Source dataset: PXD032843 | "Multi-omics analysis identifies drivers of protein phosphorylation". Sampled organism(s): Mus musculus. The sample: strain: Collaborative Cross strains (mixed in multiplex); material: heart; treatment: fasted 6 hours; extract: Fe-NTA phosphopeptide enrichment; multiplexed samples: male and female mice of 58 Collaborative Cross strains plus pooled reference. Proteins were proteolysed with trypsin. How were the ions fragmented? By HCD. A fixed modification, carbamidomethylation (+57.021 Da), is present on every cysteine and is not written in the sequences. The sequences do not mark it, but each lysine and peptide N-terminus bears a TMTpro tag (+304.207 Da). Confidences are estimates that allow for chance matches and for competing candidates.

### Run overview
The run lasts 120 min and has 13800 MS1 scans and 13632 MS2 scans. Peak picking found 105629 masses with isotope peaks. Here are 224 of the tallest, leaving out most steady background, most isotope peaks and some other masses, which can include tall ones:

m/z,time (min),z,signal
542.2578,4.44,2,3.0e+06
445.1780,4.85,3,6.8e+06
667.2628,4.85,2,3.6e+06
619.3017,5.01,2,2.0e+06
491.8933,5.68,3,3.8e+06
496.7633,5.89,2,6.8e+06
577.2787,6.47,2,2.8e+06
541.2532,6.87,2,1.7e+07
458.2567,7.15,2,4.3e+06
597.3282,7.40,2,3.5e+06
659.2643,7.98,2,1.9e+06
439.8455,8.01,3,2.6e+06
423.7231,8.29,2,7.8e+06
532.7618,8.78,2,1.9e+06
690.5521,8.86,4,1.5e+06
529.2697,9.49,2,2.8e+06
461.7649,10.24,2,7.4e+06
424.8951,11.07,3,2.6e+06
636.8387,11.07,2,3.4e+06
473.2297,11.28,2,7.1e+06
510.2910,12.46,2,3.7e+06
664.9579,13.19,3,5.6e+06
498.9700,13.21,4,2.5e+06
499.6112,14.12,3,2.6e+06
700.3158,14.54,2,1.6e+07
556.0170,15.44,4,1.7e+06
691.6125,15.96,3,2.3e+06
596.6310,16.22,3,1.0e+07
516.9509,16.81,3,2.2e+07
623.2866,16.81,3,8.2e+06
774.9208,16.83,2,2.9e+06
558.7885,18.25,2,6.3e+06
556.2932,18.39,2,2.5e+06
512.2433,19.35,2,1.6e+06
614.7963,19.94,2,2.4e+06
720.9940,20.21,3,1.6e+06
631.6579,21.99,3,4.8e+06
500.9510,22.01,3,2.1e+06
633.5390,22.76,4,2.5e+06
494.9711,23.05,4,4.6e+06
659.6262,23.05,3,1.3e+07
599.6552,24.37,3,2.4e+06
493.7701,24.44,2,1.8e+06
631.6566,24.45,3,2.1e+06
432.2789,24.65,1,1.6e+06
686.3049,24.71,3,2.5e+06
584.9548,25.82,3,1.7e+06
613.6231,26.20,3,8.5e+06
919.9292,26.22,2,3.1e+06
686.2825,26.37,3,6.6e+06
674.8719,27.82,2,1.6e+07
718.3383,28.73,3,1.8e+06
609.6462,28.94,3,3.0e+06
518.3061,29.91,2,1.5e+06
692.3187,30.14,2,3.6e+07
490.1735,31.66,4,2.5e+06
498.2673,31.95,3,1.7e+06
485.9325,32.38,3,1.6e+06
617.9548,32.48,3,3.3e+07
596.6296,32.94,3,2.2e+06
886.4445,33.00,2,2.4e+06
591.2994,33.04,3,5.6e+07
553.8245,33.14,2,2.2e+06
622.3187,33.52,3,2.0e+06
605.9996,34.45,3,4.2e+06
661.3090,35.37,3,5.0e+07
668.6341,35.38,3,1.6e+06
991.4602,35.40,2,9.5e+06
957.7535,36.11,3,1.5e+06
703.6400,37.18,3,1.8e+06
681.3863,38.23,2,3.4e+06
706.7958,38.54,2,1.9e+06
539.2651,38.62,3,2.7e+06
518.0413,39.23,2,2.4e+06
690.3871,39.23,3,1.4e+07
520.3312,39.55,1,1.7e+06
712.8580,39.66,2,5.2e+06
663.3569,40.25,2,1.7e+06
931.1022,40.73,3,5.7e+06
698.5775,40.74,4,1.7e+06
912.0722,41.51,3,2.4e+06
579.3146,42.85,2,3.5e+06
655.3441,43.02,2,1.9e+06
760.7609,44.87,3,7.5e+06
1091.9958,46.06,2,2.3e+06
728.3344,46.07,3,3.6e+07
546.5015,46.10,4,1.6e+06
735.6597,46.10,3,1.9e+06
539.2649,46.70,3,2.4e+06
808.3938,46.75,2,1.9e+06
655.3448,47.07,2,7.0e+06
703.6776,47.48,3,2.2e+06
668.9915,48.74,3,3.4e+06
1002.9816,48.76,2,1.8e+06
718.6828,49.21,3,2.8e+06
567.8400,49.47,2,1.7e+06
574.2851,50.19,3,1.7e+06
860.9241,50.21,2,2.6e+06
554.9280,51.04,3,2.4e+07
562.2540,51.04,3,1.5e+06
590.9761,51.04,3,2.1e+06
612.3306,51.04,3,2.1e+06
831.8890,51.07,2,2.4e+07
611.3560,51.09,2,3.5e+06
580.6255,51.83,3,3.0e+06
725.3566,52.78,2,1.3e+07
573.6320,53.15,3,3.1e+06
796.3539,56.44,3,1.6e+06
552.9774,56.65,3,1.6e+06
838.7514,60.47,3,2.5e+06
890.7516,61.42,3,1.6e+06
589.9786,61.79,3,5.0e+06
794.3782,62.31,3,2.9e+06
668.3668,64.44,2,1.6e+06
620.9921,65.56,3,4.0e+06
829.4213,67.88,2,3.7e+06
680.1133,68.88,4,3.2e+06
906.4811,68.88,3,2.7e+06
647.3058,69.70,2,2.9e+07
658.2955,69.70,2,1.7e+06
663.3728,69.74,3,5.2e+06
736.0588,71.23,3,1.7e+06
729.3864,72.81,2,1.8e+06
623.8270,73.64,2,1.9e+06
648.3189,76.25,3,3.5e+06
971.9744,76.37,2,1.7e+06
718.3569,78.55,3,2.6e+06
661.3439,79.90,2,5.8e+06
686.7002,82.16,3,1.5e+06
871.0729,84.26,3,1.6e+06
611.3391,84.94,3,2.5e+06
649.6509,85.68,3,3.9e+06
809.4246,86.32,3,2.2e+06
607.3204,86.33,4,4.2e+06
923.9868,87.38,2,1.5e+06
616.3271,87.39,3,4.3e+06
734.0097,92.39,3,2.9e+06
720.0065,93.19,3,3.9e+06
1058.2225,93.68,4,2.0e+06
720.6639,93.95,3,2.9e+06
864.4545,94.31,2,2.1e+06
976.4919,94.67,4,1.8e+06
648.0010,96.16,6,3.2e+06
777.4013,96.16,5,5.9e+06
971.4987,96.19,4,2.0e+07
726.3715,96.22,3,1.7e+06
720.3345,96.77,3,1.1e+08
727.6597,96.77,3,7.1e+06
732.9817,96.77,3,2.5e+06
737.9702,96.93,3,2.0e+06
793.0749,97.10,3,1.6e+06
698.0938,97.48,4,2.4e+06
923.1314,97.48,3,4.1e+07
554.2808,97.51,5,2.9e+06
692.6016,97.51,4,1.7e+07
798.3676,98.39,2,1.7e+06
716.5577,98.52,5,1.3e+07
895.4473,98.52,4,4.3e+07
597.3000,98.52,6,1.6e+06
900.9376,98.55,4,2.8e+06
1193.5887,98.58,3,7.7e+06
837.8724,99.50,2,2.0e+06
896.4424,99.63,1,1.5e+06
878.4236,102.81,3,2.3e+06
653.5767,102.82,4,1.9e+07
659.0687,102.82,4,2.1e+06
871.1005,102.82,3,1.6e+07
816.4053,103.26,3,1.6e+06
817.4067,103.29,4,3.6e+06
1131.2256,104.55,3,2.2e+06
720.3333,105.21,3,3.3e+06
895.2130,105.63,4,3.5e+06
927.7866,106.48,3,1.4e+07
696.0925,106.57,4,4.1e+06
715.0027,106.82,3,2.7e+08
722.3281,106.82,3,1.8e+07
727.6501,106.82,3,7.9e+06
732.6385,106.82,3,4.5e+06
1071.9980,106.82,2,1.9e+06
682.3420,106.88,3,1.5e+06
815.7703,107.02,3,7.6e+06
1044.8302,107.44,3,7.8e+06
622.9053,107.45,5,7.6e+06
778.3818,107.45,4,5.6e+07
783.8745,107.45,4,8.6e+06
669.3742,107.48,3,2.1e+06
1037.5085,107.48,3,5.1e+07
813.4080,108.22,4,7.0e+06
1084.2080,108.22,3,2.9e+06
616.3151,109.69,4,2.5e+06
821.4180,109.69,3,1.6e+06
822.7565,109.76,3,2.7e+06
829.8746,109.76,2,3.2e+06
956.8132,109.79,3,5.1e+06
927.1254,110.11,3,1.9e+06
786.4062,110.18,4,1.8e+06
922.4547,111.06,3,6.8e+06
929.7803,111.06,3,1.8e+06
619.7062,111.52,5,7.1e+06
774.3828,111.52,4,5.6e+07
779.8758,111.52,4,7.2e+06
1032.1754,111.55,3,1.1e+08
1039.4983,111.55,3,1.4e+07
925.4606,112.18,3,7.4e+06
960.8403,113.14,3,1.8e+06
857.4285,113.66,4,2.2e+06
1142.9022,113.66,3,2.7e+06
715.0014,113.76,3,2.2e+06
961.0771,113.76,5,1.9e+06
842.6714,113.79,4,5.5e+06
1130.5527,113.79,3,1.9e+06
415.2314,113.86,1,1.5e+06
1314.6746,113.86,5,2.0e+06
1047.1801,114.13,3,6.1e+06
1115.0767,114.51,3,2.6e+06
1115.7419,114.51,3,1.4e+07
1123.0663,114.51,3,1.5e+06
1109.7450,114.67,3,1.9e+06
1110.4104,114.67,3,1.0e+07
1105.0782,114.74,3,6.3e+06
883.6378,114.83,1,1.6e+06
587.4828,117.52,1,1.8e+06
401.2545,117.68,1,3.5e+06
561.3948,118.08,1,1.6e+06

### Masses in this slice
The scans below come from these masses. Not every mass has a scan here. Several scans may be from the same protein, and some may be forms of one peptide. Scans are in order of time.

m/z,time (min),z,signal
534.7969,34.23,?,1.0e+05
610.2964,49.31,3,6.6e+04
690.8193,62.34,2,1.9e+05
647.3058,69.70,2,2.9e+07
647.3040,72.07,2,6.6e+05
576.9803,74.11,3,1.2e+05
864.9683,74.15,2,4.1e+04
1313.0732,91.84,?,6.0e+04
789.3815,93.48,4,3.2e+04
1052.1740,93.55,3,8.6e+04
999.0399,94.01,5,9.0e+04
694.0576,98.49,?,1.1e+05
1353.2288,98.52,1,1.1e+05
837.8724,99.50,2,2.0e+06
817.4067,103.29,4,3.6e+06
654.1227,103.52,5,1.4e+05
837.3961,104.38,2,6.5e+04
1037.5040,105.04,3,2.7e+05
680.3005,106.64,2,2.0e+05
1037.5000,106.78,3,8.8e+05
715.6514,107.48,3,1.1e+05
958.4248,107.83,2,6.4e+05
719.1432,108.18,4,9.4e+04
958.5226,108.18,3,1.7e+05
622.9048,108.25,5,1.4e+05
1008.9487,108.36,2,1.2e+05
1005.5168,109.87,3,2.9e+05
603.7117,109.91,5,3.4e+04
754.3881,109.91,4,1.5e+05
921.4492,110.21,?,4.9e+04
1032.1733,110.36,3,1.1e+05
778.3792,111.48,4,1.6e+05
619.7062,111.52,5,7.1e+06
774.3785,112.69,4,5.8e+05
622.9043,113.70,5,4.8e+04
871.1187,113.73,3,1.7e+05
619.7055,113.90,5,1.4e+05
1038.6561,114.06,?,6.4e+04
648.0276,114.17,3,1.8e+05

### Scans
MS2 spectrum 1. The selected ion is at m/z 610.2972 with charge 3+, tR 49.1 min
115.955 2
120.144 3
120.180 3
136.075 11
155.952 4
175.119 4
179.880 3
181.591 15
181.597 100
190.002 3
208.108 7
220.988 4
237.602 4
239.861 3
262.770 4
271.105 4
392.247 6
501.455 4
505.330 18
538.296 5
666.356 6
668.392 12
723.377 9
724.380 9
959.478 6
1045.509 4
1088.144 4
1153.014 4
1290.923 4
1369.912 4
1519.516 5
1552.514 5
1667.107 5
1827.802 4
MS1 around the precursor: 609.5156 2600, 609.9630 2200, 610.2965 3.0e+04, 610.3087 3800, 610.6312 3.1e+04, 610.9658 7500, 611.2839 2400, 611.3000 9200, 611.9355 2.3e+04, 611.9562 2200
Assignment: SLYSSS(+79.97)PGGAYVTR
Confidence: tentative
Alternative assignments: SLYSS(+79.97)SPGGAYVTR [speculative]; SLYS(+79.97)SSPGGAYVTR [speculative]
The fragments leave the site open.
Source protein: Vimentin (Vim, P20152)
Explained peaks (best match): 136.08 (immonium Y); 175.12 (y1); 392.25 (b1); 505.33 (b2); 538.30 (y4); 666.36 (y6); 668.39 (b3); 723.38 (y7)

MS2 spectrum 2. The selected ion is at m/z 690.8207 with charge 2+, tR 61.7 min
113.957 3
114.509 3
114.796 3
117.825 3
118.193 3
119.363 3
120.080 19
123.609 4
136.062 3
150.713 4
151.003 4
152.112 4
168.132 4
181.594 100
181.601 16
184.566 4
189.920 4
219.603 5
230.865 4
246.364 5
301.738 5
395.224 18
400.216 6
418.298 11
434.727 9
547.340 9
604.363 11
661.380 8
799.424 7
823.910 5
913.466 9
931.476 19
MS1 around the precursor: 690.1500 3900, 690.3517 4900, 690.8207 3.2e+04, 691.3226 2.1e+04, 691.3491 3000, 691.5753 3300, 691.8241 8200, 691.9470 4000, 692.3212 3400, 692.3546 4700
Assignment: IEGGSS(+79.97)NVFS
Confidence: tentative
Alternative assignments: IEGGS(+79.97)SNVFS [tentative]; IEGGSSNVFS(+79.97) [speculative]
The fragments leave the site open.
Source protein: Myosin regulatory light chain 2, ventricular/cardiac muscle isoform (Myl2, P51667)
Explained peaks (best match): 120.08 (immonium F); 418.30 (b1); 547.34 (b2); 604.36 (b3); 661.38 (b4); 931.48 (b7-H3PO4)

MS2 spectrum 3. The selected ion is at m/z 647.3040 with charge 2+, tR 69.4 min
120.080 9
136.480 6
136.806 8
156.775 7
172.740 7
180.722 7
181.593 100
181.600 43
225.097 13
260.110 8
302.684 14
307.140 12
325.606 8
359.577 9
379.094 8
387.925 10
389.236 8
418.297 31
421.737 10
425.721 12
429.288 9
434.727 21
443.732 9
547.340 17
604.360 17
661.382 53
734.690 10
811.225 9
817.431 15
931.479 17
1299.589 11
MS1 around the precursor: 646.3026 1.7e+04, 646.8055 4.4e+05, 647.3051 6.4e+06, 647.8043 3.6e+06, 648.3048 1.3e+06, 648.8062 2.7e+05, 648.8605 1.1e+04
Assignment: IEGGSS(+79.97)NVF
Confidence: fair
Alternative assignments: IEGGS(+79.97)SNVF [speculative]
The fragments leave the site open.
Source protein: Myosin regulatory light chain 2, ventricular/cardiac muscle isoform (Myl2, P51667)
Explained peaks (best match): 120.08 (immonium F); 418.30 (b1); 547.34 (b2); 604.36 (b3); 661.38 (b4); 817.43 (b6-H3PO4); 931.48 (b7-H3PO4)

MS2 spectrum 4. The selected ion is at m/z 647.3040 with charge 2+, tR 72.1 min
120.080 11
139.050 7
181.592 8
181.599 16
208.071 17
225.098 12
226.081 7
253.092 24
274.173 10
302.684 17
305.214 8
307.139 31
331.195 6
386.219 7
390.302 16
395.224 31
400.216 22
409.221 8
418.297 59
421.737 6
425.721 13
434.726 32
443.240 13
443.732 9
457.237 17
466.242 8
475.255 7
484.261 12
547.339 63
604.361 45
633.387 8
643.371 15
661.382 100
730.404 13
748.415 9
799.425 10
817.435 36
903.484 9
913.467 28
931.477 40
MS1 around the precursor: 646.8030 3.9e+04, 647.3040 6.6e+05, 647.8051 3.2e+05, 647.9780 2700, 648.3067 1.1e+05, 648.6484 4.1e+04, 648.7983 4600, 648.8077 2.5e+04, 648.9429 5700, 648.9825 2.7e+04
Assignment: IEGGSS(+79.97)NVF
Confidence: good
Alternative assignments: IEGGS(+79.97)SNVF [speculative]
The fragments leave the site open.
Source protein: Myosin regulatory light chain 2, ventricular/cardiac muscle isoform (Myl2, P51667)
Explained peaks (best match): 120.08 (immonium F); 305.21 (intact tag); 390.30 (a1); 418.30 (b1); 547.34 (b2); 604.36 (b3); 633.39 (a4); 643.37 (b4-H2O); 661.38 (b4); 730.40 (b5-H2O); 748.42 (b5); 817.44 (b6-H3PO4); 931.48 (b7-H3PO4)

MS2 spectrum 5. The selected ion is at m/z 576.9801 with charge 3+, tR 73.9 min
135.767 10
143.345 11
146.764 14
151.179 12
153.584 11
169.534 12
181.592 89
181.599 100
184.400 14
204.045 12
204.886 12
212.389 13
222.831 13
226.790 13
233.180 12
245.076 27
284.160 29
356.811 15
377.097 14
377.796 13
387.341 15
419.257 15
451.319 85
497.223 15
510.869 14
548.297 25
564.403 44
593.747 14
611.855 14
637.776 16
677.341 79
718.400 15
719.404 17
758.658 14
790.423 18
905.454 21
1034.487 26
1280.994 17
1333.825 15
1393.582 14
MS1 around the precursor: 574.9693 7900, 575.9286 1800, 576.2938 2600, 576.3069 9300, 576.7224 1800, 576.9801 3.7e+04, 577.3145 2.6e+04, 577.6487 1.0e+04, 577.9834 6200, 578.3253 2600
Assignment: NEEIDEMIK
Confidence: firm
Source protein: Myosin regulatory light chain 2, ventricular/cardiac muscle isoform (Myl2, P51667)
Explained peaks: 419.26 (b1); 451.32 (y1); 548.30 (b2); 564.40 (y2); 677.34 (b3); 790.42 (b4); 905.45 (b5); 1034.49 (b6)

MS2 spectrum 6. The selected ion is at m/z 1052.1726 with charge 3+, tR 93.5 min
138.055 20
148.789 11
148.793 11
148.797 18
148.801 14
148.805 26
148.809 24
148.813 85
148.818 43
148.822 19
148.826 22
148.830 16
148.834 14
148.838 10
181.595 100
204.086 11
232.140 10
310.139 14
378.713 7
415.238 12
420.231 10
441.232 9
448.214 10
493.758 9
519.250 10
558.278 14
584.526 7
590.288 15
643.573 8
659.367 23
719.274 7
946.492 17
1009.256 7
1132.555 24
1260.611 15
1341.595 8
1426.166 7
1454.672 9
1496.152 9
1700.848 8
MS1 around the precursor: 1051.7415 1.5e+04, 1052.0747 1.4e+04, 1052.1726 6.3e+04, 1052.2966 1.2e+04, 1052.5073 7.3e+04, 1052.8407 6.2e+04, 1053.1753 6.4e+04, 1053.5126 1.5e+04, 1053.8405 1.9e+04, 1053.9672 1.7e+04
Assignment: VEGS(+79.97)PTEEAGLPTELQGEGLSVAASEGR
Confidence: good
Source protein: a variant or close relative of Lipopolysaccharide-responsive and beige-like anchor protein (Lrba, Q9ESE1)
Explained peaks: 232.14 (y2); 441.23 (internal LPTE); 448.21 (y4); 519.25 (y5); 590.29 (y6); 659.37 (b4-H3PO4); 946.49 (y10); 1132.56 (y12); 1260.61 (y13); 1341.60 (b10); 1454.67 (b11); 1700.85 (y17)

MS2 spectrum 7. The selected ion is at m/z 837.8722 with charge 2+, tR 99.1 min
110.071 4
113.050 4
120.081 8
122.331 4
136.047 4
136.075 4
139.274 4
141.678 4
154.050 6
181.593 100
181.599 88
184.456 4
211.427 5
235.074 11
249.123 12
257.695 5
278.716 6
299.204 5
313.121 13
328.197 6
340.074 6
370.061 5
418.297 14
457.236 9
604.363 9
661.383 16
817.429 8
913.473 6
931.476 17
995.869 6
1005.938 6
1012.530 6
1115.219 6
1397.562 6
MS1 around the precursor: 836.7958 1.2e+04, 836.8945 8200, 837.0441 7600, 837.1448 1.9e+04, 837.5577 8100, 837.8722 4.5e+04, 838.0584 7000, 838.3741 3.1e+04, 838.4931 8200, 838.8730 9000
Assignment: IEGGSS(+79.97)NVFSM(+15.99)F
Confidence: tentative
Alternative assignments: IEGGS(+79.97)SNVFSM(+15.99)F [tentative]; IEGGSSNVFS(+79.97)M(+15.99)F [speculative]
The fragments leave the site open.
Source protein: Myosin regulatory light chain 2, ventricular/cardiac muscle isoform (Myl2, P51667)
Explained peaks (best match): 120.08 (immonium F); 249.12 (y2-CH4SO); 313.12 (y2); 418.30 (b1); 604.36 (b3); 661.38 (b4); 817.43 (b6-H3PO4); 931.48 (b7-H3PO4)

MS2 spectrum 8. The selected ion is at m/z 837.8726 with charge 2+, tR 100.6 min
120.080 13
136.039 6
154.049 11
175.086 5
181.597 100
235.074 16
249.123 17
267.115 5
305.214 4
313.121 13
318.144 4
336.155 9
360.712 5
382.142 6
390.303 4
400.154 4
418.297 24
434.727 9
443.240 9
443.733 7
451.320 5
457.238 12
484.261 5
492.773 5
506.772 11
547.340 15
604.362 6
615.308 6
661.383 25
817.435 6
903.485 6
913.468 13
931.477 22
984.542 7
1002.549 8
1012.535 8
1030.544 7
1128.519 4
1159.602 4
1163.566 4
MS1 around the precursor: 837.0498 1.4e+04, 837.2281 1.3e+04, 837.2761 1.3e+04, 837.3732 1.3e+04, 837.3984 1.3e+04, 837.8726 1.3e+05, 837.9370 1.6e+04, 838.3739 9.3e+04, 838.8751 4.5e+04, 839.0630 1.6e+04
Against scan 4, the neutral mass is about 381.14 Da heavier. Shared peaks include scan 4's b1, b2, b3 and b4.
Assignment: IEGGSS(+79.97)NVFSM(+15.99)F
Confidence: tentative
Alternative assignments: IEGGS(+79.97)SNVFSM(+15.99)F [tentative]
The fragments leave the site open.
Source protein: Myosin regulatory light chain 2, ventricular/cardiac muscle isoform (Myl2, P51667)
Explained peaks (best match): 120.08 (immonium F); 249.12 (y2-CH4SO); 305.21 (intact tag); 313.12 (y2); 336.16 (y3-CH4SO); 382.14 (y3-H2O); 390.30 (a1); 400.15 (y3); 418.30 (b1); 547.34 (b2); 604.36 (b3); 661.38 (b4); 817.44 (b6-H3PO4); 931.48 (b7-H3PO4); 1030.54 (b8-H3PO4); 1128.52 (b8)

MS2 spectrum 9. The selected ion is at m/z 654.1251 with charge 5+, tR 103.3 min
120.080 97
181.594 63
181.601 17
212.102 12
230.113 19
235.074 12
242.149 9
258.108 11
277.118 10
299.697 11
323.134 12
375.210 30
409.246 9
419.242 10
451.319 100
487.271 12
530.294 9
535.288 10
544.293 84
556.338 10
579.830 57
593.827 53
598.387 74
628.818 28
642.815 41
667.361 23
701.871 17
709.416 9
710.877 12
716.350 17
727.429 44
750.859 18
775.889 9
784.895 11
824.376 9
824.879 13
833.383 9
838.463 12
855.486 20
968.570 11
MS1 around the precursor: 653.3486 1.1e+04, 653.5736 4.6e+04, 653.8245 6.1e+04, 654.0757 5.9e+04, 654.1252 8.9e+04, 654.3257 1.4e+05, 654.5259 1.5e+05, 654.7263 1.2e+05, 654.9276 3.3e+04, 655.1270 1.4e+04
Assignment: RIEGGSS(+79.97)NVFSM(+15.99)FEQTQIQEFK
Confidence: tentative
Alternative assignments: RIEGGS(+79.97)SNVFSM(+15.99)FEQTQIQEFK [tentative]
The fragments leave the site open.
Source protein: Myosin regulatory light chain 2, ventricular/cardiac muscle isoform (Myl2, P51667)
Explained peaks (best match): 120.08 (immonium F); 212.10 (internal QT-H2O); 230.11 (internal QT); 235.07 (internal SM(+15.99)); 242.15 (internal QI); 258.11 (internal EQ); 277.12 (internal FE); 299.70 (y2(2+)); 409.25 (b5(2+)); 419.24 (y4-H2O(2+)); 451.32 (y1); 487.27 (b7-H3PO4(2+)); 544.29 (b8-H3PO4(2+)); 593.83 (b9-H3PO4(2+)); 598.39 (y2); 642.82 (b9(2+)); 667.36 (b10-H3PO4(2+)); 709.42 (y3-H2O); 710.88 (b11-H3PO4(2+)); 716.35 (b10(2+)); 727.43 (y3); 750.86 (b11-H2O(2+)); 824.38 (b12-H2O(2+)); 824.88 (b12-H2O(2+) iso1); 833.38 (b12(2+)); 838.46 (y4-NH3); 855.49 (y4); 968.57 (y5)

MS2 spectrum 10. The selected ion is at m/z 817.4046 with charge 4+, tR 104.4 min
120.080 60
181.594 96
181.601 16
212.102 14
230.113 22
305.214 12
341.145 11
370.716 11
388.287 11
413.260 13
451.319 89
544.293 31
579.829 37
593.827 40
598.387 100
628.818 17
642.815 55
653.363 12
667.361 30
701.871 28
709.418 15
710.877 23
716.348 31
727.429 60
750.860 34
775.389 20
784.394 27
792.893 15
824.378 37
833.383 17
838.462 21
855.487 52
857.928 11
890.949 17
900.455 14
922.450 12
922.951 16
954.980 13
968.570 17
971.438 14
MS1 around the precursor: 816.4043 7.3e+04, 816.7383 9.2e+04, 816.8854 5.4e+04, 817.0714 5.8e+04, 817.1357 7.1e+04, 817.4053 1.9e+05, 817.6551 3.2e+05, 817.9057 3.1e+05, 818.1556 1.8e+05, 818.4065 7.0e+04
Assignment: RIEGGSS(+79.97)NVFSM(+15.99)FEQTQIQEFK
Confidence: tentative
Alternative assignments: RIEGGS(+79.97)SNVFSM(+15.99)FEQTQIQEFK [tentative]
The fragments leave the site open.
Source protein: Myosin regulatory light chain 2, ventricular/cardiac muscle isoform (Myl2, P51667)
Explained peaks (best match): 120.08 (immonium F); 212.10 (internal QT-H2O); 230.11 (internal QT); 305.21 (intact tag); 451.32 (y1); 544.29 (b8-H3PO4(2+)); 593.83 (b9-H3PO4(2+)); 598.39 (y2); 642.82 (b9(2+)); 667.36 (b10-H3PO4(2+)); 709.42 (y3-H2O); 710.88 (b11-H3PO4(2+)); 716.35 (b10(2+)); 727.43 (y3); 750.86 (b11-H2O(2+)); 784.39 (b12-H3PO4(2+)); 824.38 (b12-H2O(2+)); 833.38 (b12(2+)); 838.46 (y4-NH3); 855.49 (y4); 857.93 (b13-H3PO4(2+)); 922.45 (b14-H3PO4(2+)); 922.95 (b14-H3PO4(2+) iso1); 968.57 (y5); 971.44 (b14(2+))

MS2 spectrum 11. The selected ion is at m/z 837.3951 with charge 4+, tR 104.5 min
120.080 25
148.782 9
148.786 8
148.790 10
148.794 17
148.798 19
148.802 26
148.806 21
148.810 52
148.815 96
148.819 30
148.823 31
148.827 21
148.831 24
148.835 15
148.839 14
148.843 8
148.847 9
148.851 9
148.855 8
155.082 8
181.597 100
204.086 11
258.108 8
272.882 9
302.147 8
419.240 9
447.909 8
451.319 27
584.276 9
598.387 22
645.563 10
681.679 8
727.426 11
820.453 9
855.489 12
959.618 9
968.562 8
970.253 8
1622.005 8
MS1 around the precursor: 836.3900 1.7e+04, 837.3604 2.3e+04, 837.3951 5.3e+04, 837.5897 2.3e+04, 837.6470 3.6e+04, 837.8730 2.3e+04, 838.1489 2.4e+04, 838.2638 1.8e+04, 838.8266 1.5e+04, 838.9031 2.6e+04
Assignment: RIEGGS(+79.97)S(+79.97)NVFSM(+15.99)FEQTQIQEFK
Confidence: fair
Alternative assignments: RIEGGSS(+79.97)NVFS(+79.97)M(+15.99)FEQTQIQEFK [speculative]
The fragments leave the site open.
Source protein: Myosin regulatory light chain 2, ventricular/cardiac muscle isoform (Myl2, P51667), if the peptide is right
Explained peaks (best match): 120.08 (immonium F); 419.24 (y4-H2O(2+)); 451.32 (y1); 584.28 (b8-H3PO4(2+)); 598.39 (y2); 727.43 (y3); 855.49 (y4); 968.56 (y5)

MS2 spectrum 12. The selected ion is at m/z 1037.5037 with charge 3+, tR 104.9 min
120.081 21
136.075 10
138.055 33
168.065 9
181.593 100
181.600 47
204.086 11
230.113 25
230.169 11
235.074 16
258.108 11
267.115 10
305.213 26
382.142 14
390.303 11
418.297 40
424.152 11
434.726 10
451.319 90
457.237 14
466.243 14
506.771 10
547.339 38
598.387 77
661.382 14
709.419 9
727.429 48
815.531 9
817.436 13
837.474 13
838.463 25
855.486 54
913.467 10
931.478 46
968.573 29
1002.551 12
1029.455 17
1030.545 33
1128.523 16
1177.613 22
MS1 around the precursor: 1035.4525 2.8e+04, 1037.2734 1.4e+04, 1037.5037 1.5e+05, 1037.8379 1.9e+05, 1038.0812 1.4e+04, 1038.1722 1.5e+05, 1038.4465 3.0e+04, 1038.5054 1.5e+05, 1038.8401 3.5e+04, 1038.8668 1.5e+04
Compared with scan 4, the neutral mass is about 1816.90 Da heavier. The peaks in common include scan 4's b1, b2 and b4.
Assignment: IEGGS(+79.97)SNVFSM(+15.99)FEQTQIQEFK
Confidence: fair
Alternative assignments: IEGGSS(+79.97)NVFSM(+15.99)FEQTQIQEFK [speculative]
The fragments leave the site open.
Source protein: Myosin regulatory light chain 2, ventricular/cardiac muscle isoform (Myl2, P51667)
Explained peaks (best match): 120.08 (immonium F); 230.11 (internal QT); 235.07 (internal SM(+15.99)); 258.11 (internal EQ); 305.21 (intact tag); 382.14 (internal FSM(+15.99)); 390.30 (a1); 418.30 (b1); 424.15 (internal M(+15.99)FE); 451.32 (y1); 547.34 (b2); 598.39 (y2); 661.38 (b4); 709.42 (y3-H2O); 727.43 (y3); 817.44 (b6-H3PO4); 837.47 (y4-H2O); 838.46 (y4-NH3); 855.49 (y4); 931.48 (b7-H3PO4); 968.57 (y5); 1029.46 (b7); 1030.55 (b8-H3PO4); 1128.52 (b8); 1177.61 (b9-H3PO4)

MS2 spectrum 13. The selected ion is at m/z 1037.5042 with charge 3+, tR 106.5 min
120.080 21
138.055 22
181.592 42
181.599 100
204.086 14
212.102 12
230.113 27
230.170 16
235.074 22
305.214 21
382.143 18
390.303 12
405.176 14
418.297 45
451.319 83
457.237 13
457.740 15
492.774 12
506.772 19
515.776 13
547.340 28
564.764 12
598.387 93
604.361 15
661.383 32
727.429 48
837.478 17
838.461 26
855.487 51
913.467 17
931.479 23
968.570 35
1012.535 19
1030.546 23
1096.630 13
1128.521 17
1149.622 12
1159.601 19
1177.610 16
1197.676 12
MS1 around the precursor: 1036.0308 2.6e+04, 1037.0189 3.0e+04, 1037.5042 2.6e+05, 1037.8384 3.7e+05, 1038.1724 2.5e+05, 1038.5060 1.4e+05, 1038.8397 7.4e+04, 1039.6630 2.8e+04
Against scan 4, this peptide measures about 1816.90 Da heavier. The peaks in common include that scan's b1, b2, b3 and b4.
Assignment: IEGGSS(+79.97)NVFSM(+15.99)FEQTQIQEFK
Confidence: tentative
Alternative assignments: IEGGS(+79.97)SNVFSM(+15.99)FEQTQIQEFK [tentative]
The fragments leave the site open.
Source protein: Myosin regulatory light chain 2, ventricular/cardiac muscle isoform (Myl2, P51667)
Explained peaks (best match): 120.08 (immonium F); 212.10 (internal QT-H2O); 230.11 (internal QT); 235.07 (internal SM(+15.99)); 305.21 (intact tag); 382.14 (internal FSM(+15.99)); 390.30 (a1); 405.18 (internal FEQ); 418.30 (b1); 451.32 (y1); 547.34 (b2); 598.39 (y2); 604.36 (b3); 661.38 (b4); 727.43 (y3); 837.48 (y4-H2O); 838.46 (y4-NH3); 855.49 (y4); 931.48 (b7-H3PO4); 968.57 (y5); 1030.55 (b8-H3PO4); 1096.63 (y6); 1128.52 (b8); 1177.61 (b9-H3PO4); 1197.68 (y7)

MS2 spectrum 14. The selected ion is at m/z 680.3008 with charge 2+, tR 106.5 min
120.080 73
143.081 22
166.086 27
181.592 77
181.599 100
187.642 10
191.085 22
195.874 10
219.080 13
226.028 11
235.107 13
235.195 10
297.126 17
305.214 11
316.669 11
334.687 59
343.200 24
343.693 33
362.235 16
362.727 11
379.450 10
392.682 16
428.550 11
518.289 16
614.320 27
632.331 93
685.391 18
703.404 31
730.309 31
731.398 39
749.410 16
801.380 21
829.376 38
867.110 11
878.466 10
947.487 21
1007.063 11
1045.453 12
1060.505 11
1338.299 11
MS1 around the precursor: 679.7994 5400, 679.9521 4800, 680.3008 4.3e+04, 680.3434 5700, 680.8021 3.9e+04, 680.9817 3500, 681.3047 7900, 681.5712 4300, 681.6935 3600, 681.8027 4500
Assignment: GSS(+79.97)NVFSMF
Confidence: tentative
Alternative assignments: GS(+79.97)SNVFSMF [tentative]
The fragments leave the site open.
Source protein: Myosin regulatory light chain 2, ventricular/cardiac muscle isoform (Myl2, P51667) (or a close relative)
Explained peaks (best match): 120.08 (immonium F); 166.09 (y1); 297.13 (y2); 305.21 (intact tag); 362.24 (b1); 518.29 (b3-H3PO4); 632.33 (b4-H3PO4); 730.31 (b4); 731.40 (b5-H3PO4); 801.38 (a5); 829.38 (b5); 878.47 (b6-H3PO4)

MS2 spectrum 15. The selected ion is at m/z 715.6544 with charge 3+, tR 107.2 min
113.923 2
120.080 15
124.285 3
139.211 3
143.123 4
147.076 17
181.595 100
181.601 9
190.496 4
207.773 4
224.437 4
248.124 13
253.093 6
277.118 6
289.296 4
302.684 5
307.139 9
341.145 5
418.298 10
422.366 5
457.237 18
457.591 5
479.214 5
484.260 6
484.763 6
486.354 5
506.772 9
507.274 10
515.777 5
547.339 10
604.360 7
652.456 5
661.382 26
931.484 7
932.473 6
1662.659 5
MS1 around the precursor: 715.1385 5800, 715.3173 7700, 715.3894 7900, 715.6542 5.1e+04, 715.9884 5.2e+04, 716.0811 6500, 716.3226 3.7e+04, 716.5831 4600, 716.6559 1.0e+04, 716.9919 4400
Assignment: IEGGSS(+79.97)NVFSMFEQTQ
Confidence: tentative
Alternative assignments: IEGGS(+79.97)SNVFSMFEQTQ [speculative]
The fragments leave the site open.
Source protein: Myosin regulatory light chain 2, ventricular/cardiac muscle isoform (Myl2, P51667)
Explained peaks (best match): 120.08 (immonium F); 147.08 (y1); 248.12 (y2); 418.30 (b1); 547.34 (b2); 604.36 (b3); 661.38 (b4); 931.48 (b7-H3PO4)

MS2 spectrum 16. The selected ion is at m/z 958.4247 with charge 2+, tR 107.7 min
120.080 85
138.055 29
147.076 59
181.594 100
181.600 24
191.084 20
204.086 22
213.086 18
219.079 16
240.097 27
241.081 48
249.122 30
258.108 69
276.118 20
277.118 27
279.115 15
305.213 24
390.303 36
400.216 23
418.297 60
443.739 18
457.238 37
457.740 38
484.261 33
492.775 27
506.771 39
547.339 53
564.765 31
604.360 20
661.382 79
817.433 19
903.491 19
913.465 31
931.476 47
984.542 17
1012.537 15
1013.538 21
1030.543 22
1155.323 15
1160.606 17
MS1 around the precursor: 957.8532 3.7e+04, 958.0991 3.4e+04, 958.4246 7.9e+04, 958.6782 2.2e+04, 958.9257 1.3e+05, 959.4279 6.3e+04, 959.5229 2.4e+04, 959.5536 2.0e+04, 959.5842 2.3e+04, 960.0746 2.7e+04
Compared with scan 4, the neutral mass is about 622.24 Da heavier. Recurring here: scan 4's b1, b2, b3 and b4.
Assignment: IEGGS(+79.97)SNVFSMFEQ
Confidence: tentative
Alternative assignments: IEGGSS(+79.97)NVFSMFEQ [tentative]
The fragments leave the site open.
Source protein: Myosin regulatory light chain 2, ventricular/cardiac muscle isoform (Myl2, P51667)
Explained peaks (best match): 120.08 (immonium F); 147.08 (y1); 191.08 (internal SM-CO); 219.08 (internal SM); 249.12 (internal FE-CO); 258.11 (y2-H2O); 276.12 (y2); 277.12 (internal FE); 279.12 (internal MF); 305.21 (intact tag); 390.30 (a1); 418.30 (b1); 547.34 (b2); 604.36 (b3); 661.38 (b4); 817.43 (b6-H3PO4); 931.48 (b7-H3PO4); 1030.54 (b8-H3PO4)

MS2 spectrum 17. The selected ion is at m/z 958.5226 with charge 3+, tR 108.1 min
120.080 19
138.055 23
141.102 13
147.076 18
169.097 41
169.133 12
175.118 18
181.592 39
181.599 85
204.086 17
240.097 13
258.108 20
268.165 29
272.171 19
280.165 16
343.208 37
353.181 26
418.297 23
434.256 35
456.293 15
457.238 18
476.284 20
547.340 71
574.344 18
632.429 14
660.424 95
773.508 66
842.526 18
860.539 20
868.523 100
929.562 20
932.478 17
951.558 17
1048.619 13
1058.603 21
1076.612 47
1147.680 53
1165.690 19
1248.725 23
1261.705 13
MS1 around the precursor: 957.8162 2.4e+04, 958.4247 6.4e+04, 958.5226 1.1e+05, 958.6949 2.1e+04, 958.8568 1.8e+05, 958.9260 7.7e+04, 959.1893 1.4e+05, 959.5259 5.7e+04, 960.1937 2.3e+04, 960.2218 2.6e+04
Assignment: ELILSSEPSPAVTPVT(+79.97)PTTLIAPR
Confidence: firm
Source protein: Sorting nexin-2 (Snx2, Q9CWK8)
Explained peaks: 141.10 (internal PA-CO); 169.10 (internal PA); 175.12 (y1); 268.17 (internal PAV); 272.17 (y2); 343.21 (y3); 353.18 (internal PSPA); 434.26 (b1); 456.29 (y4); 476.28 (y9-H3PO4(2+)); 547.34 (b2); 574.34 (y11-H3PO4(2+)); 632.43 (a3); 660.42 (b3); 773.51 (b4); 842.53 (b5-H2O); 860.54 (b5); 868.52 (y8); 929.56 (b6-H2O); 951.56 (y9-H3PO4); 1048.62 (a7); 1058.60 (b7-H2O); 1076.61 (b7); 1147.68 (y11-H3PO4); 1248.73 (y12-H3PO4)

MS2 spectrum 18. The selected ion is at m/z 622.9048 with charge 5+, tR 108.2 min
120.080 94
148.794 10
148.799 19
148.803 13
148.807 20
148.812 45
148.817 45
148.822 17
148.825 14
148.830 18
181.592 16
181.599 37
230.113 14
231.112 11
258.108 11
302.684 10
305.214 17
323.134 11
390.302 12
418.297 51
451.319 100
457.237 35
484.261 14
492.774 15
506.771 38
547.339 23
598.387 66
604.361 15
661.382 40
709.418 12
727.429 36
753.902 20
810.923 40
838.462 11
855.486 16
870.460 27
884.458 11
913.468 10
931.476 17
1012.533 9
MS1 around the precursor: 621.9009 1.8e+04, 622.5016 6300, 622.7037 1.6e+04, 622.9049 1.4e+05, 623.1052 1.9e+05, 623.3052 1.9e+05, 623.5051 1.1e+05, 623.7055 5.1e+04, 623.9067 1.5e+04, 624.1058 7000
Assignment: IEGGSS(+79.97)NVFSM(+15.99)FEQTQIQEFK
Confidence: tentative
Alternative assignments: IEGGS(+79.97)SNVFSM(+15.99)FEQTQIQEFK [tentative]
The fragments leave the site open.
Source protein: Myosin regulatory light chain 2, ventricular/cardiac muscle isoform (Myl2, P51667)
Explained peaks (best match): 120.08 (immonium F); 230.11 (internal QT); 258.11 (internal EQ); 305.21 (intact tag); 390.30 (a1); 418.30 (b1); 451.32 (y1); 547.34 (b2); 598.39 (y2); 604.36 (b3); 661.38 (b4); 709.42 (y3-H2O); 727.43 (y3); 838.46 (y4-NH3); 855.49 (y4); 931.48 (b7-H3PO4)

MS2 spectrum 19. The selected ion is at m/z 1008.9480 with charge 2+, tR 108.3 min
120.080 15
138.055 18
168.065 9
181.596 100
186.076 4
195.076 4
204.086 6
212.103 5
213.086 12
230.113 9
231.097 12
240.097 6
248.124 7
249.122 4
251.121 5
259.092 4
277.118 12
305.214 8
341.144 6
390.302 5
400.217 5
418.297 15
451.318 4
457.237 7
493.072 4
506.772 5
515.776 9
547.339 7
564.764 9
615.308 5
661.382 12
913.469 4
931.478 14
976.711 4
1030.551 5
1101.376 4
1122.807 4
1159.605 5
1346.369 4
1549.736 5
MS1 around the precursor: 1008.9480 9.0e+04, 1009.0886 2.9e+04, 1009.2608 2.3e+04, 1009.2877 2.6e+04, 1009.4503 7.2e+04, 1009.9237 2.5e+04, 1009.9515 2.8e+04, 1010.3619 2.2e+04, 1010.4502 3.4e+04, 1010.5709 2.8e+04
Against scan 4, the neutral mass is about 723.29 Da heavier. The peaks in common include scan 4's b1, b2 and b4.
Assignment: IEGGSS(+79.97)NVFSMFEQT
Confidence: tentative
Alternative assignments: IEGGS(+79.97)SNVFSMFEQT [speculative]
The fragments leave the site open.
Source protein: Myosin regulatory light chain 2, ventricular/cardiac muscle isoform (Myl2, P51667)
Explained peaks (best match): 120.08 (immonium F); 230.11 (y2-H2O); 231.10 (y2-NH3); 248.12 (y2); 305.21 (intact tag); 390.30 (a1); 418.30 (b1); 547.34 (b2); 661.38 (b4); 931.48 (b7-H3PO4); 1030.55 (b8-H3PO4)

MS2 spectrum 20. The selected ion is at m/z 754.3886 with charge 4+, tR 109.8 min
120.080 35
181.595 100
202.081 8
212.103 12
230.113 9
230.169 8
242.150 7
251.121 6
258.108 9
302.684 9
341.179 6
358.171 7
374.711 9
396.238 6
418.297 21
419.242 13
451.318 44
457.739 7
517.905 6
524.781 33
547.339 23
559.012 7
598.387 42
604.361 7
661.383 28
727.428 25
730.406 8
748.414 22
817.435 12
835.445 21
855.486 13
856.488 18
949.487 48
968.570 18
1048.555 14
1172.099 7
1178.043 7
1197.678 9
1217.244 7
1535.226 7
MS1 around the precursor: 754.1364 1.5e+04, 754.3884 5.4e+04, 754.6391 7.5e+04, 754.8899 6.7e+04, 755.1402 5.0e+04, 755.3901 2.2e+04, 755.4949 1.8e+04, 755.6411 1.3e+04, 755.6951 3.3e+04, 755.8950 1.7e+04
Compared with scan 4, this peptide measures about 1720.93 Da heavier. The peaks in common include scan 4's b1, b2, b3, b4 and b5.
Assignment: IEGGSSNVFSMFEQTQIQEFK
Confidence: firm
Source protein: Myosin regulatory light chain 2, ventricular/cardiac muscle isoform (Myl2, P51667)
Explained peaks: 120.08 (immonium F); 202.08 (internal SN); 212.10 (internal QT-H2O); 230.11 (internal QT); 242.15 (internal QI); 258.11 (internal EQ); 358.17 (internal QTQ); 418.30 (b1); 419.24 (y4-H2O(2+)); 451.32 (y1); 547.34 (b2); 598.39 (y2); 604.36 (b3); 661.38 (b4); 727.43 (y3); 730.41 (b5-H2O); 748.41 (b5); 817.44 (b6-H2O); 835.45 (b6); 855.49 (y4); 949.49 (b7); 968.57 (y5); 1048.56 (b8); 1197.68 (y7)

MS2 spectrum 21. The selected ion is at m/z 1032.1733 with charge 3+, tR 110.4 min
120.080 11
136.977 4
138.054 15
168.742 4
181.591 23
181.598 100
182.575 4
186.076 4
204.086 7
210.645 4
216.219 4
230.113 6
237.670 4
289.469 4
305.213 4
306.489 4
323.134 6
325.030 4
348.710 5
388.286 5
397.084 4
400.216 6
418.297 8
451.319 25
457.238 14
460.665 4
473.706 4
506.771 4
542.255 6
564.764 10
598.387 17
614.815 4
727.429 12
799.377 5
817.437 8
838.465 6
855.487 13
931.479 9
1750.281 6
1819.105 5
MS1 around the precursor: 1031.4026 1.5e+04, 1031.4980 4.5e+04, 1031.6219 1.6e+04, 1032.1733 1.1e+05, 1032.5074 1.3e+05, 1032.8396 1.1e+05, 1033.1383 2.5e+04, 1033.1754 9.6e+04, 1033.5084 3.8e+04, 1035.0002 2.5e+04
Against scan 20, this peptide measures about 79.97 Da heavier. Shared peaks include that scan's b1, y1, y2, y3 and y4.
Assignment: IEGGSS(+79.97)NVFSMFEQTQIQEFK
Confidence: tentative
Alternative assignments: IEGGS(+79.97)SNVFSMFEQTQIQEFK [speculative]
The fragments leave the site open.
Source protein: Myosin regulatory light chain 2, ventricular/cardiac muscle isoform (Myl2, P51667)
Explained peaks (best match): 120.08 (immonium F); 305.21 (intact tag); 418.30 (b1); 451.32 (y1); 598.39 (y2); 727.43 (y3); 817.44 (b6-H3PO4); 838.47 (y4-NH3); 855.49 (y4); 931.48 (b7-H3PO4)

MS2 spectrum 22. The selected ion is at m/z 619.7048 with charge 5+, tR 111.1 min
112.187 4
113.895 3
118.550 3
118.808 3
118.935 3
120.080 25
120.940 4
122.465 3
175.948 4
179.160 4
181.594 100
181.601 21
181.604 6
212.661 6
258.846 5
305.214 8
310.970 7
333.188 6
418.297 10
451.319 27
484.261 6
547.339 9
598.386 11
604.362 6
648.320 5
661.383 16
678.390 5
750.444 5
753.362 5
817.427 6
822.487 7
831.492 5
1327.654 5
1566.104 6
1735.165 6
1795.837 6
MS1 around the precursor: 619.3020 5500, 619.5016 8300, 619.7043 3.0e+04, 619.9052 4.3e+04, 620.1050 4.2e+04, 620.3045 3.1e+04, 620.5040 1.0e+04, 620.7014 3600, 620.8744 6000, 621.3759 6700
Assignment: IEGGS(+79.97)SNVFSMFEQTQIQEFK
Confidence: speculative
Alternative assignments: IEGGSS(+79.97)NVFSMFEQTQIQEFK [speculative]; IEGGSSNVFS(+79.97)MFEQTQIQEFK [speculative]; IEGGSSNVFSMFEQT(+79.97)QIQEFK [speculative]
The fragments leave the site open.
Source protein: Myosin regulatory light chain 2, ventricular/cardiac muscle isoform (Myl2, P51667)
Explained peaks (best match): 120.08 (immonium F); 305.21 (intact tag); 418.30 (b1); 451.32 (y1); 547.34 (b2); 598.39 (y2); 604.36 (b3); 661.38 (b4)

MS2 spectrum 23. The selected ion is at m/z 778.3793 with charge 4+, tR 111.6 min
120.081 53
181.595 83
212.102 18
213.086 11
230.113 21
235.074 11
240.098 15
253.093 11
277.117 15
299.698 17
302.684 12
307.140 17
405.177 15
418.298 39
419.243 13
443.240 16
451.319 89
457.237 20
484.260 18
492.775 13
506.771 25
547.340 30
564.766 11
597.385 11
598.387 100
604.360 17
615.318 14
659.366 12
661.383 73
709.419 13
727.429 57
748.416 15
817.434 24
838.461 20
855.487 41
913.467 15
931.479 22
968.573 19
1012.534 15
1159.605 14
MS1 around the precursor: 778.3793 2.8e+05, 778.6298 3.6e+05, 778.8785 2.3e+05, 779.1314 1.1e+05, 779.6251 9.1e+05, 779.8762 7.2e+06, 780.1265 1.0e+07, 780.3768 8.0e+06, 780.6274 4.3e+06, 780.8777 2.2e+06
Compared with scan 20, the neutral mass is about 95.96 Da heavier. Shared peaks include that scan's b3, b4, b5, y1, y2, y3, y4 and y5.
Assignment: IEGGSS(+79.97)NVFSM(+15.99)FEQTQIQEFK
Confidence: good
Source protein: Myosin regulatory light chain 2, ventricular/cardiac muscle isoform (Myl2, P51667)
Explained peaks: 120.08 (immonium F); 212.10 (internal QT-H2O); 230.11 (internal QT); 235.07 (internal SM(+15.99)); 277.12 (internal FE); 299.70 (y2(2+)); 405.18 (internal FEQ); 418.30 (b1); 419.24 (y4-H2O(2+)); 451.32 (y1); 547.34 (b2); 598.39 (y2); 604.36 (b3); 661.38 (b4); 709.42 (y3-H2O); 727.43 (y3); 748.42 (b5); 817.43 (b6-H3PO4); 838.46 (y4-NH3); 855.49 (y4); 931.48 (b7-H3PO4); 968.57 (y5)

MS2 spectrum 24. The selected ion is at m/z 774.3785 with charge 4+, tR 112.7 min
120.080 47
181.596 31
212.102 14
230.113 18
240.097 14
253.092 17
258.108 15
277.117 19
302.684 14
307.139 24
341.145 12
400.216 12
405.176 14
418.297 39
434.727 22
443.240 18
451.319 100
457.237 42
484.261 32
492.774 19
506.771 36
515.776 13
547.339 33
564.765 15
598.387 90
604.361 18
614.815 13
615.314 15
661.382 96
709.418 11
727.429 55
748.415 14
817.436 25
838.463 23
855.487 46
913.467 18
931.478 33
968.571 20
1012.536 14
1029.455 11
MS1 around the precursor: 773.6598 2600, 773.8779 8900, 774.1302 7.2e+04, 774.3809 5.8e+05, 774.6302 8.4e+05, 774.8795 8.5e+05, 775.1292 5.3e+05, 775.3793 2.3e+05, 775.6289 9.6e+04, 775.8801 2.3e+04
Compared with scan 23, this peptide measures about 16.00 Da lighter. Shared peaks include scan 23's b3, b4, b5, y1, y2, y3, y4 and y5.
Assignment: IEGGSS(+79.97)NVFSMFEQTQIQEFK
Confidence: good
Source protein: Myosin regulatory light chain 2, ventricular/cardiac muscle isoform (Myl2, P51667)
Explained peaks: 120.08 (immonium F); 212.10 (internal QT-H2O); 230.11 (internal QT); 240.10 (internal EQ-H2O); 258.11 (internal EQ); 277.12 (internal FE); 405.18 (internal FEQ); 418.30 (b1); 451.32 (y1); 547.34 (b2); 598.39 (y2); 604.36 (b3); 661.38 (b4); 709.42 (y3-H2O); 727.43 (y3); 748.42 (b5); 817.44 (b6-H3PO4); 838.46 (y4-NH3); 855.49 (y4); 931.48 (b7-H3PO4); 968.57 (y5); 1029.46 (b7)

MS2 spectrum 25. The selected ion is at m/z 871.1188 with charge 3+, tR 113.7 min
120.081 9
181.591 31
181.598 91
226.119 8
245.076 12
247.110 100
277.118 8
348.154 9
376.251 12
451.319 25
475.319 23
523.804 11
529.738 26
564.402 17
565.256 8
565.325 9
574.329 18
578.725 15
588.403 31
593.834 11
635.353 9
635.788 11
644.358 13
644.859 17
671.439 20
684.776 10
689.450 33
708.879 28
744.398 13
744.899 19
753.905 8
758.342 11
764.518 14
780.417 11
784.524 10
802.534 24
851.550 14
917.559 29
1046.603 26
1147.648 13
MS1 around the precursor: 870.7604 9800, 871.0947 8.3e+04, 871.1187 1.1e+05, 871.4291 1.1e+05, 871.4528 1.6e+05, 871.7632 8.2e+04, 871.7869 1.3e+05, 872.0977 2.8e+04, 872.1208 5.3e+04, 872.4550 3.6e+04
Assignment: AVLTIDETGTEAAAATVFEAVPM
Confidence: good
Source protein: Alpha-1-antitrypsin 1-2 (Serpina1b, P22599)
Explained peaks: 120.08 (immonium F); 245.08 (internal DE); 247.11 (y2); 277.12 (internal FE); 348.15 (internal FEA); 376.25 (b1); 475.32 (b2); 588.40 (b3); 671.44 (b4-H2O); 689.45 (b4); 784.52 (b5-H2O); 802.53 (b5); 917.56 (b6); 1046.60 (b7); 1147.65 (b8)

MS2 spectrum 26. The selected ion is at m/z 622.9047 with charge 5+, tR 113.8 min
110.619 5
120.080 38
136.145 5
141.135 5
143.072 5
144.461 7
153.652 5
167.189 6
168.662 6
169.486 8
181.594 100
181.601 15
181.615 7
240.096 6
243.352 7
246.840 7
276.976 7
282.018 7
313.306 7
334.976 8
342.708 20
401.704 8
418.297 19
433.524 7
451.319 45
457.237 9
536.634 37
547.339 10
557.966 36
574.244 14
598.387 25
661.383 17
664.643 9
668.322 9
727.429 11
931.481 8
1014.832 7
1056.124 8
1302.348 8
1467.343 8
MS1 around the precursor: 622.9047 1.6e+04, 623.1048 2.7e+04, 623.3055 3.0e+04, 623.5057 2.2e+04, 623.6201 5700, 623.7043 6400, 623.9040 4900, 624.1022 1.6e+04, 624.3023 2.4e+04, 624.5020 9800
Assignment: IEGGS(+79.97)SNVFSM(+15.99)FEQTQIQEFK
Confidence: tentative
Alternative assignments: IEGGSS(+79.97)NVFSM(+15.99)FEQTQIQEFK [tentative]; IEGGSSNVFS(+79.97)M(+15.99)FEQTQIQEFK [speculative]
The fragments leave the site open.
Source protein: Myosin regulatory light chain 2, ventricular/cardiac muscle isoform (Myl2, P51667)
Explained peaks (best match): 120.08 (immonium F); 418.30 (b1); 451.32 (y1); 547.34 (b2); 598.39 (y2); 661.38 (b4); 727.43 (y3); 931.48 (b7-H3PO4)

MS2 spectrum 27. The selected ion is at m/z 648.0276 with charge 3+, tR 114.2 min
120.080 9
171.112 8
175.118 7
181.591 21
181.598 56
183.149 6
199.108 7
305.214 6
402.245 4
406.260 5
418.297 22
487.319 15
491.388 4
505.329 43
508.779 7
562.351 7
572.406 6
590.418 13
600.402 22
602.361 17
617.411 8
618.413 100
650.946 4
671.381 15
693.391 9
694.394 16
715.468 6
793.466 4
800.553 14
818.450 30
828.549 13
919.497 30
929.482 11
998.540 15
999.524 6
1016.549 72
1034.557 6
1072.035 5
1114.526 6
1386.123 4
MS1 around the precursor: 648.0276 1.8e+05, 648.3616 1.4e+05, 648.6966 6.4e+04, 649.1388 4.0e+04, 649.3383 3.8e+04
Assignment: ISLPLPTFS(+79.97)SLNLR
Confidence: good
Source protein: Vimentin (Vim, P20152)
Explained peaks: 120.08 (immonium F); 171.11 (internal PT-CO); 175.12 (y1); 199.11 (internal PT); 305.21 (intact tag); 402.25 (y3); 418.30 (b1); 487.32 (b2-H2O); 505.33 (b2); 508.78 (y9-H3PO4(2+)); 590.42 (a3); 600.40 (b3-H2O); 602.36 (y5); 618.41 (b3); 671.38 (y6-H3PO4); 715.47 (b4); 800.55 (a5); 818.45 (y7-H3PO4); 828.55 (b5); 919.50 (y8-H3PO4); 1016.55 (y9-H3PO4); 1114.53 (y9)

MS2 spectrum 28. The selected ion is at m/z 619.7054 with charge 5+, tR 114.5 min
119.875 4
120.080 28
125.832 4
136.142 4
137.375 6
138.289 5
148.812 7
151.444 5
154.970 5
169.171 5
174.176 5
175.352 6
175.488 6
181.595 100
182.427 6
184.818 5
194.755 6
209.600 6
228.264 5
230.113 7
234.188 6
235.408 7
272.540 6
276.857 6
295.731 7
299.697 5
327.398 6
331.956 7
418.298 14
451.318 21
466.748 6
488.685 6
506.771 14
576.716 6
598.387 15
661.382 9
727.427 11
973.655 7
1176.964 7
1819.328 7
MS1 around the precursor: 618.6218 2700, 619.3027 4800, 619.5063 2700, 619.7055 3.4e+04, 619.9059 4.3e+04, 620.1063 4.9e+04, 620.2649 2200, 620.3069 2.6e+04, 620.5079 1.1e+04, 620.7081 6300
Assignment: IEGGS(+79.97)SNVFSMFEQTQIQEFK
Confidence: speculative
Alternative assignments: IEGGSS(+79.97)NVFSMFEQTQIQEFK [speculative]; IEGGSSNVFS(+79.97)MFEQTQIQEFK [speculative]; IEGGSSNVFSMFEQT(+79.97)QIQEFK [speculative]
The fragments leave the site open.
Source protein: Myosin regulatory light chain 2, ventricular/cardiac muscle isoform (Myl2, P51667)
Explained peaks (best match): 120.08 (immonium F); 299.70 (y2(2+)); 418.30 (b1); 451.32 (y1); 598.39 (y2); 661.38 (b4); 727.43 (y3)

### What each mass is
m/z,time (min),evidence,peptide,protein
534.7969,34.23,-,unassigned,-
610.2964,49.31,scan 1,SLYSSS(+79.97)PGGAYVTR (site uncertain),Vim
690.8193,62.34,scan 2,IEGGSS(+79.97)NVFS (site uncertain),Myl2
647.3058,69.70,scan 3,IEGGSS(+79.97)NVF (site uncertain),Myl2
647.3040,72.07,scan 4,IEGGSS(+79.97)NVF (site uncertain),Myl2
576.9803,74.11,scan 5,NEEIDEMIK,Myl2
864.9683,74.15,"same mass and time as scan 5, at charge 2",NEEIDEMIK,Myl2
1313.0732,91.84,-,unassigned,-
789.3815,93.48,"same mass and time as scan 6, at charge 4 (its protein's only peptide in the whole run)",VEGS(+79.97)PTEEAGLPTELQGEGLSVAASEGR,a variant or close relative of Lrba (rests on one peptide)
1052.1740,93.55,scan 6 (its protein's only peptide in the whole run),VEGS(+79.97)PTEEAGLPTELQGEGLSVAASEGR,a variant or close relative of Lrba (rests on one peptide)
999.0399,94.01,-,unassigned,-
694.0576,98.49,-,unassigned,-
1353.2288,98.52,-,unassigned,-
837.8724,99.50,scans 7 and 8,IEGGSS(+79.97)NVFSM(+15.99)F (site uncertain),Myl2
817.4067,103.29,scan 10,RIEGGSS(+79.97)NVFSM(+15.99)FEQTQIQEFK (site uncertain),Myl2
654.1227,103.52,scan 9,RIEGGSS(+79.97)NVFSM(+15.99)FEQTQIQEFK (site uncertain),Myl2
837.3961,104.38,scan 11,RIEGGS(+79.97)S(+79.97)NVFSM(+15.99)FEQTQIQEFK (uncertain),"Myl2, if the peptide is right"
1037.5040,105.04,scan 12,IEGGS(+79.97)SNVFSM(+15.99)FEQTQIQEFK (site uncertain),Myl2
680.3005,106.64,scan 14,GSS(+79.97)NVFSMF (site uncertain),Myl2 (or a close relative)
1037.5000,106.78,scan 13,IEGGSS(+79.97)NVFSM(+15.99)FEQTQIQEFK (site uncertain),Myl2
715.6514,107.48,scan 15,IEGGSS(+79.97)NVFSMFEQTQ (site uncertain),Myl2
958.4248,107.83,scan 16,IEGGS(+79.97)SNVFSMFEQ (site uncertain),Myl2
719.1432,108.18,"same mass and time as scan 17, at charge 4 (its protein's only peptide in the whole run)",ELILSSEPSPAVTPVT(+79.97)PTTLIAPR,Snx2 (rests on one peptide)
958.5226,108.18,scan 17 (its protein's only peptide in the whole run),ELILSSEPSPAVTPVT(+79.97)PTTLIAPR,Snx2 (rests on one peptide)
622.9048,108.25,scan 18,IEGGSS(+79.97)NVFSM(+15.99)FEQTQIQEFK (site uncertain),Myl2
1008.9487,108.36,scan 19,IEGGSS(+79.97)NVFSMFEQT (site uncertain),Myl2
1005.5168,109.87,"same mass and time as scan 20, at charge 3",IEGGSSNVFSMFEQTQIQEFK,Myl2
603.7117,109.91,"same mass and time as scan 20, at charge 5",IEGGSSNVFSMFEQTQIQEFK,Myl2
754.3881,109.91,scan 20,IEGGSSNVFSMFEQTQIQEFK,Myl2
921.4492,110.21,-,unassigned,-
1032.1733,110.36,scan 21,IEGGSS(+79.97)NVFSMFEQTQIQEFK (site uncertain),Myl2
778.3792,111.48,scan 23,IEGGSS(+79.97)NVFSM(+15.99)FEQTQIQEFK,Myl2
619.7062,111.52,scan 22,IEGGS(+79.97)SNVFSMFEQTQIQEFK (site uncertain),Myl2
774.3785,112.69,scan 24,IEGGSS(+79.97)NVFSMFEQTQIQEFK,Myl2
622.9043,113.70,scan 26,IEGGS(+79.97)SNVFSM(+15.99)FEQTQIQEFK (site uncertain),Myl2
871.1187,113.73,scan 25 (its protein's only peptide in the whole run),AVLTIDETGTEAAAATVFEAVPM,Serpina1b (rests on one peptide)
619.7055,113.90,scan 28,IEGGS(+79.97)SNVFSMFEQTQIQEFK (site uncertain),Myl2
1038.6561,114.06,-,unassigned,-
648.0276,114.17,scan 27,ISLPLPTFS(+79.97)SLNLR,Vim

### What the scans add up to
- Scans 1 and 27: 2 peptides of Vimentin (Vim, P20152). These scans cover residues 51-64 and 411-424 of its 466 residues.
- Scans 2, 3, 4, 5, 7, 8, 9, 10, 12, 13, 14, 15, 16, 18, 19, 20, 21, 22, 23, 24, 26 and 28: 10 peptides of Myosin regulatory light chain 2, ventricular/cardiac muscle isoform (Myl2, P51667). These scans cover residues 9-30 and 63-71 of its 166 residues. 1 of the peptides could also come from a close relative. Scan 11 may belong here too.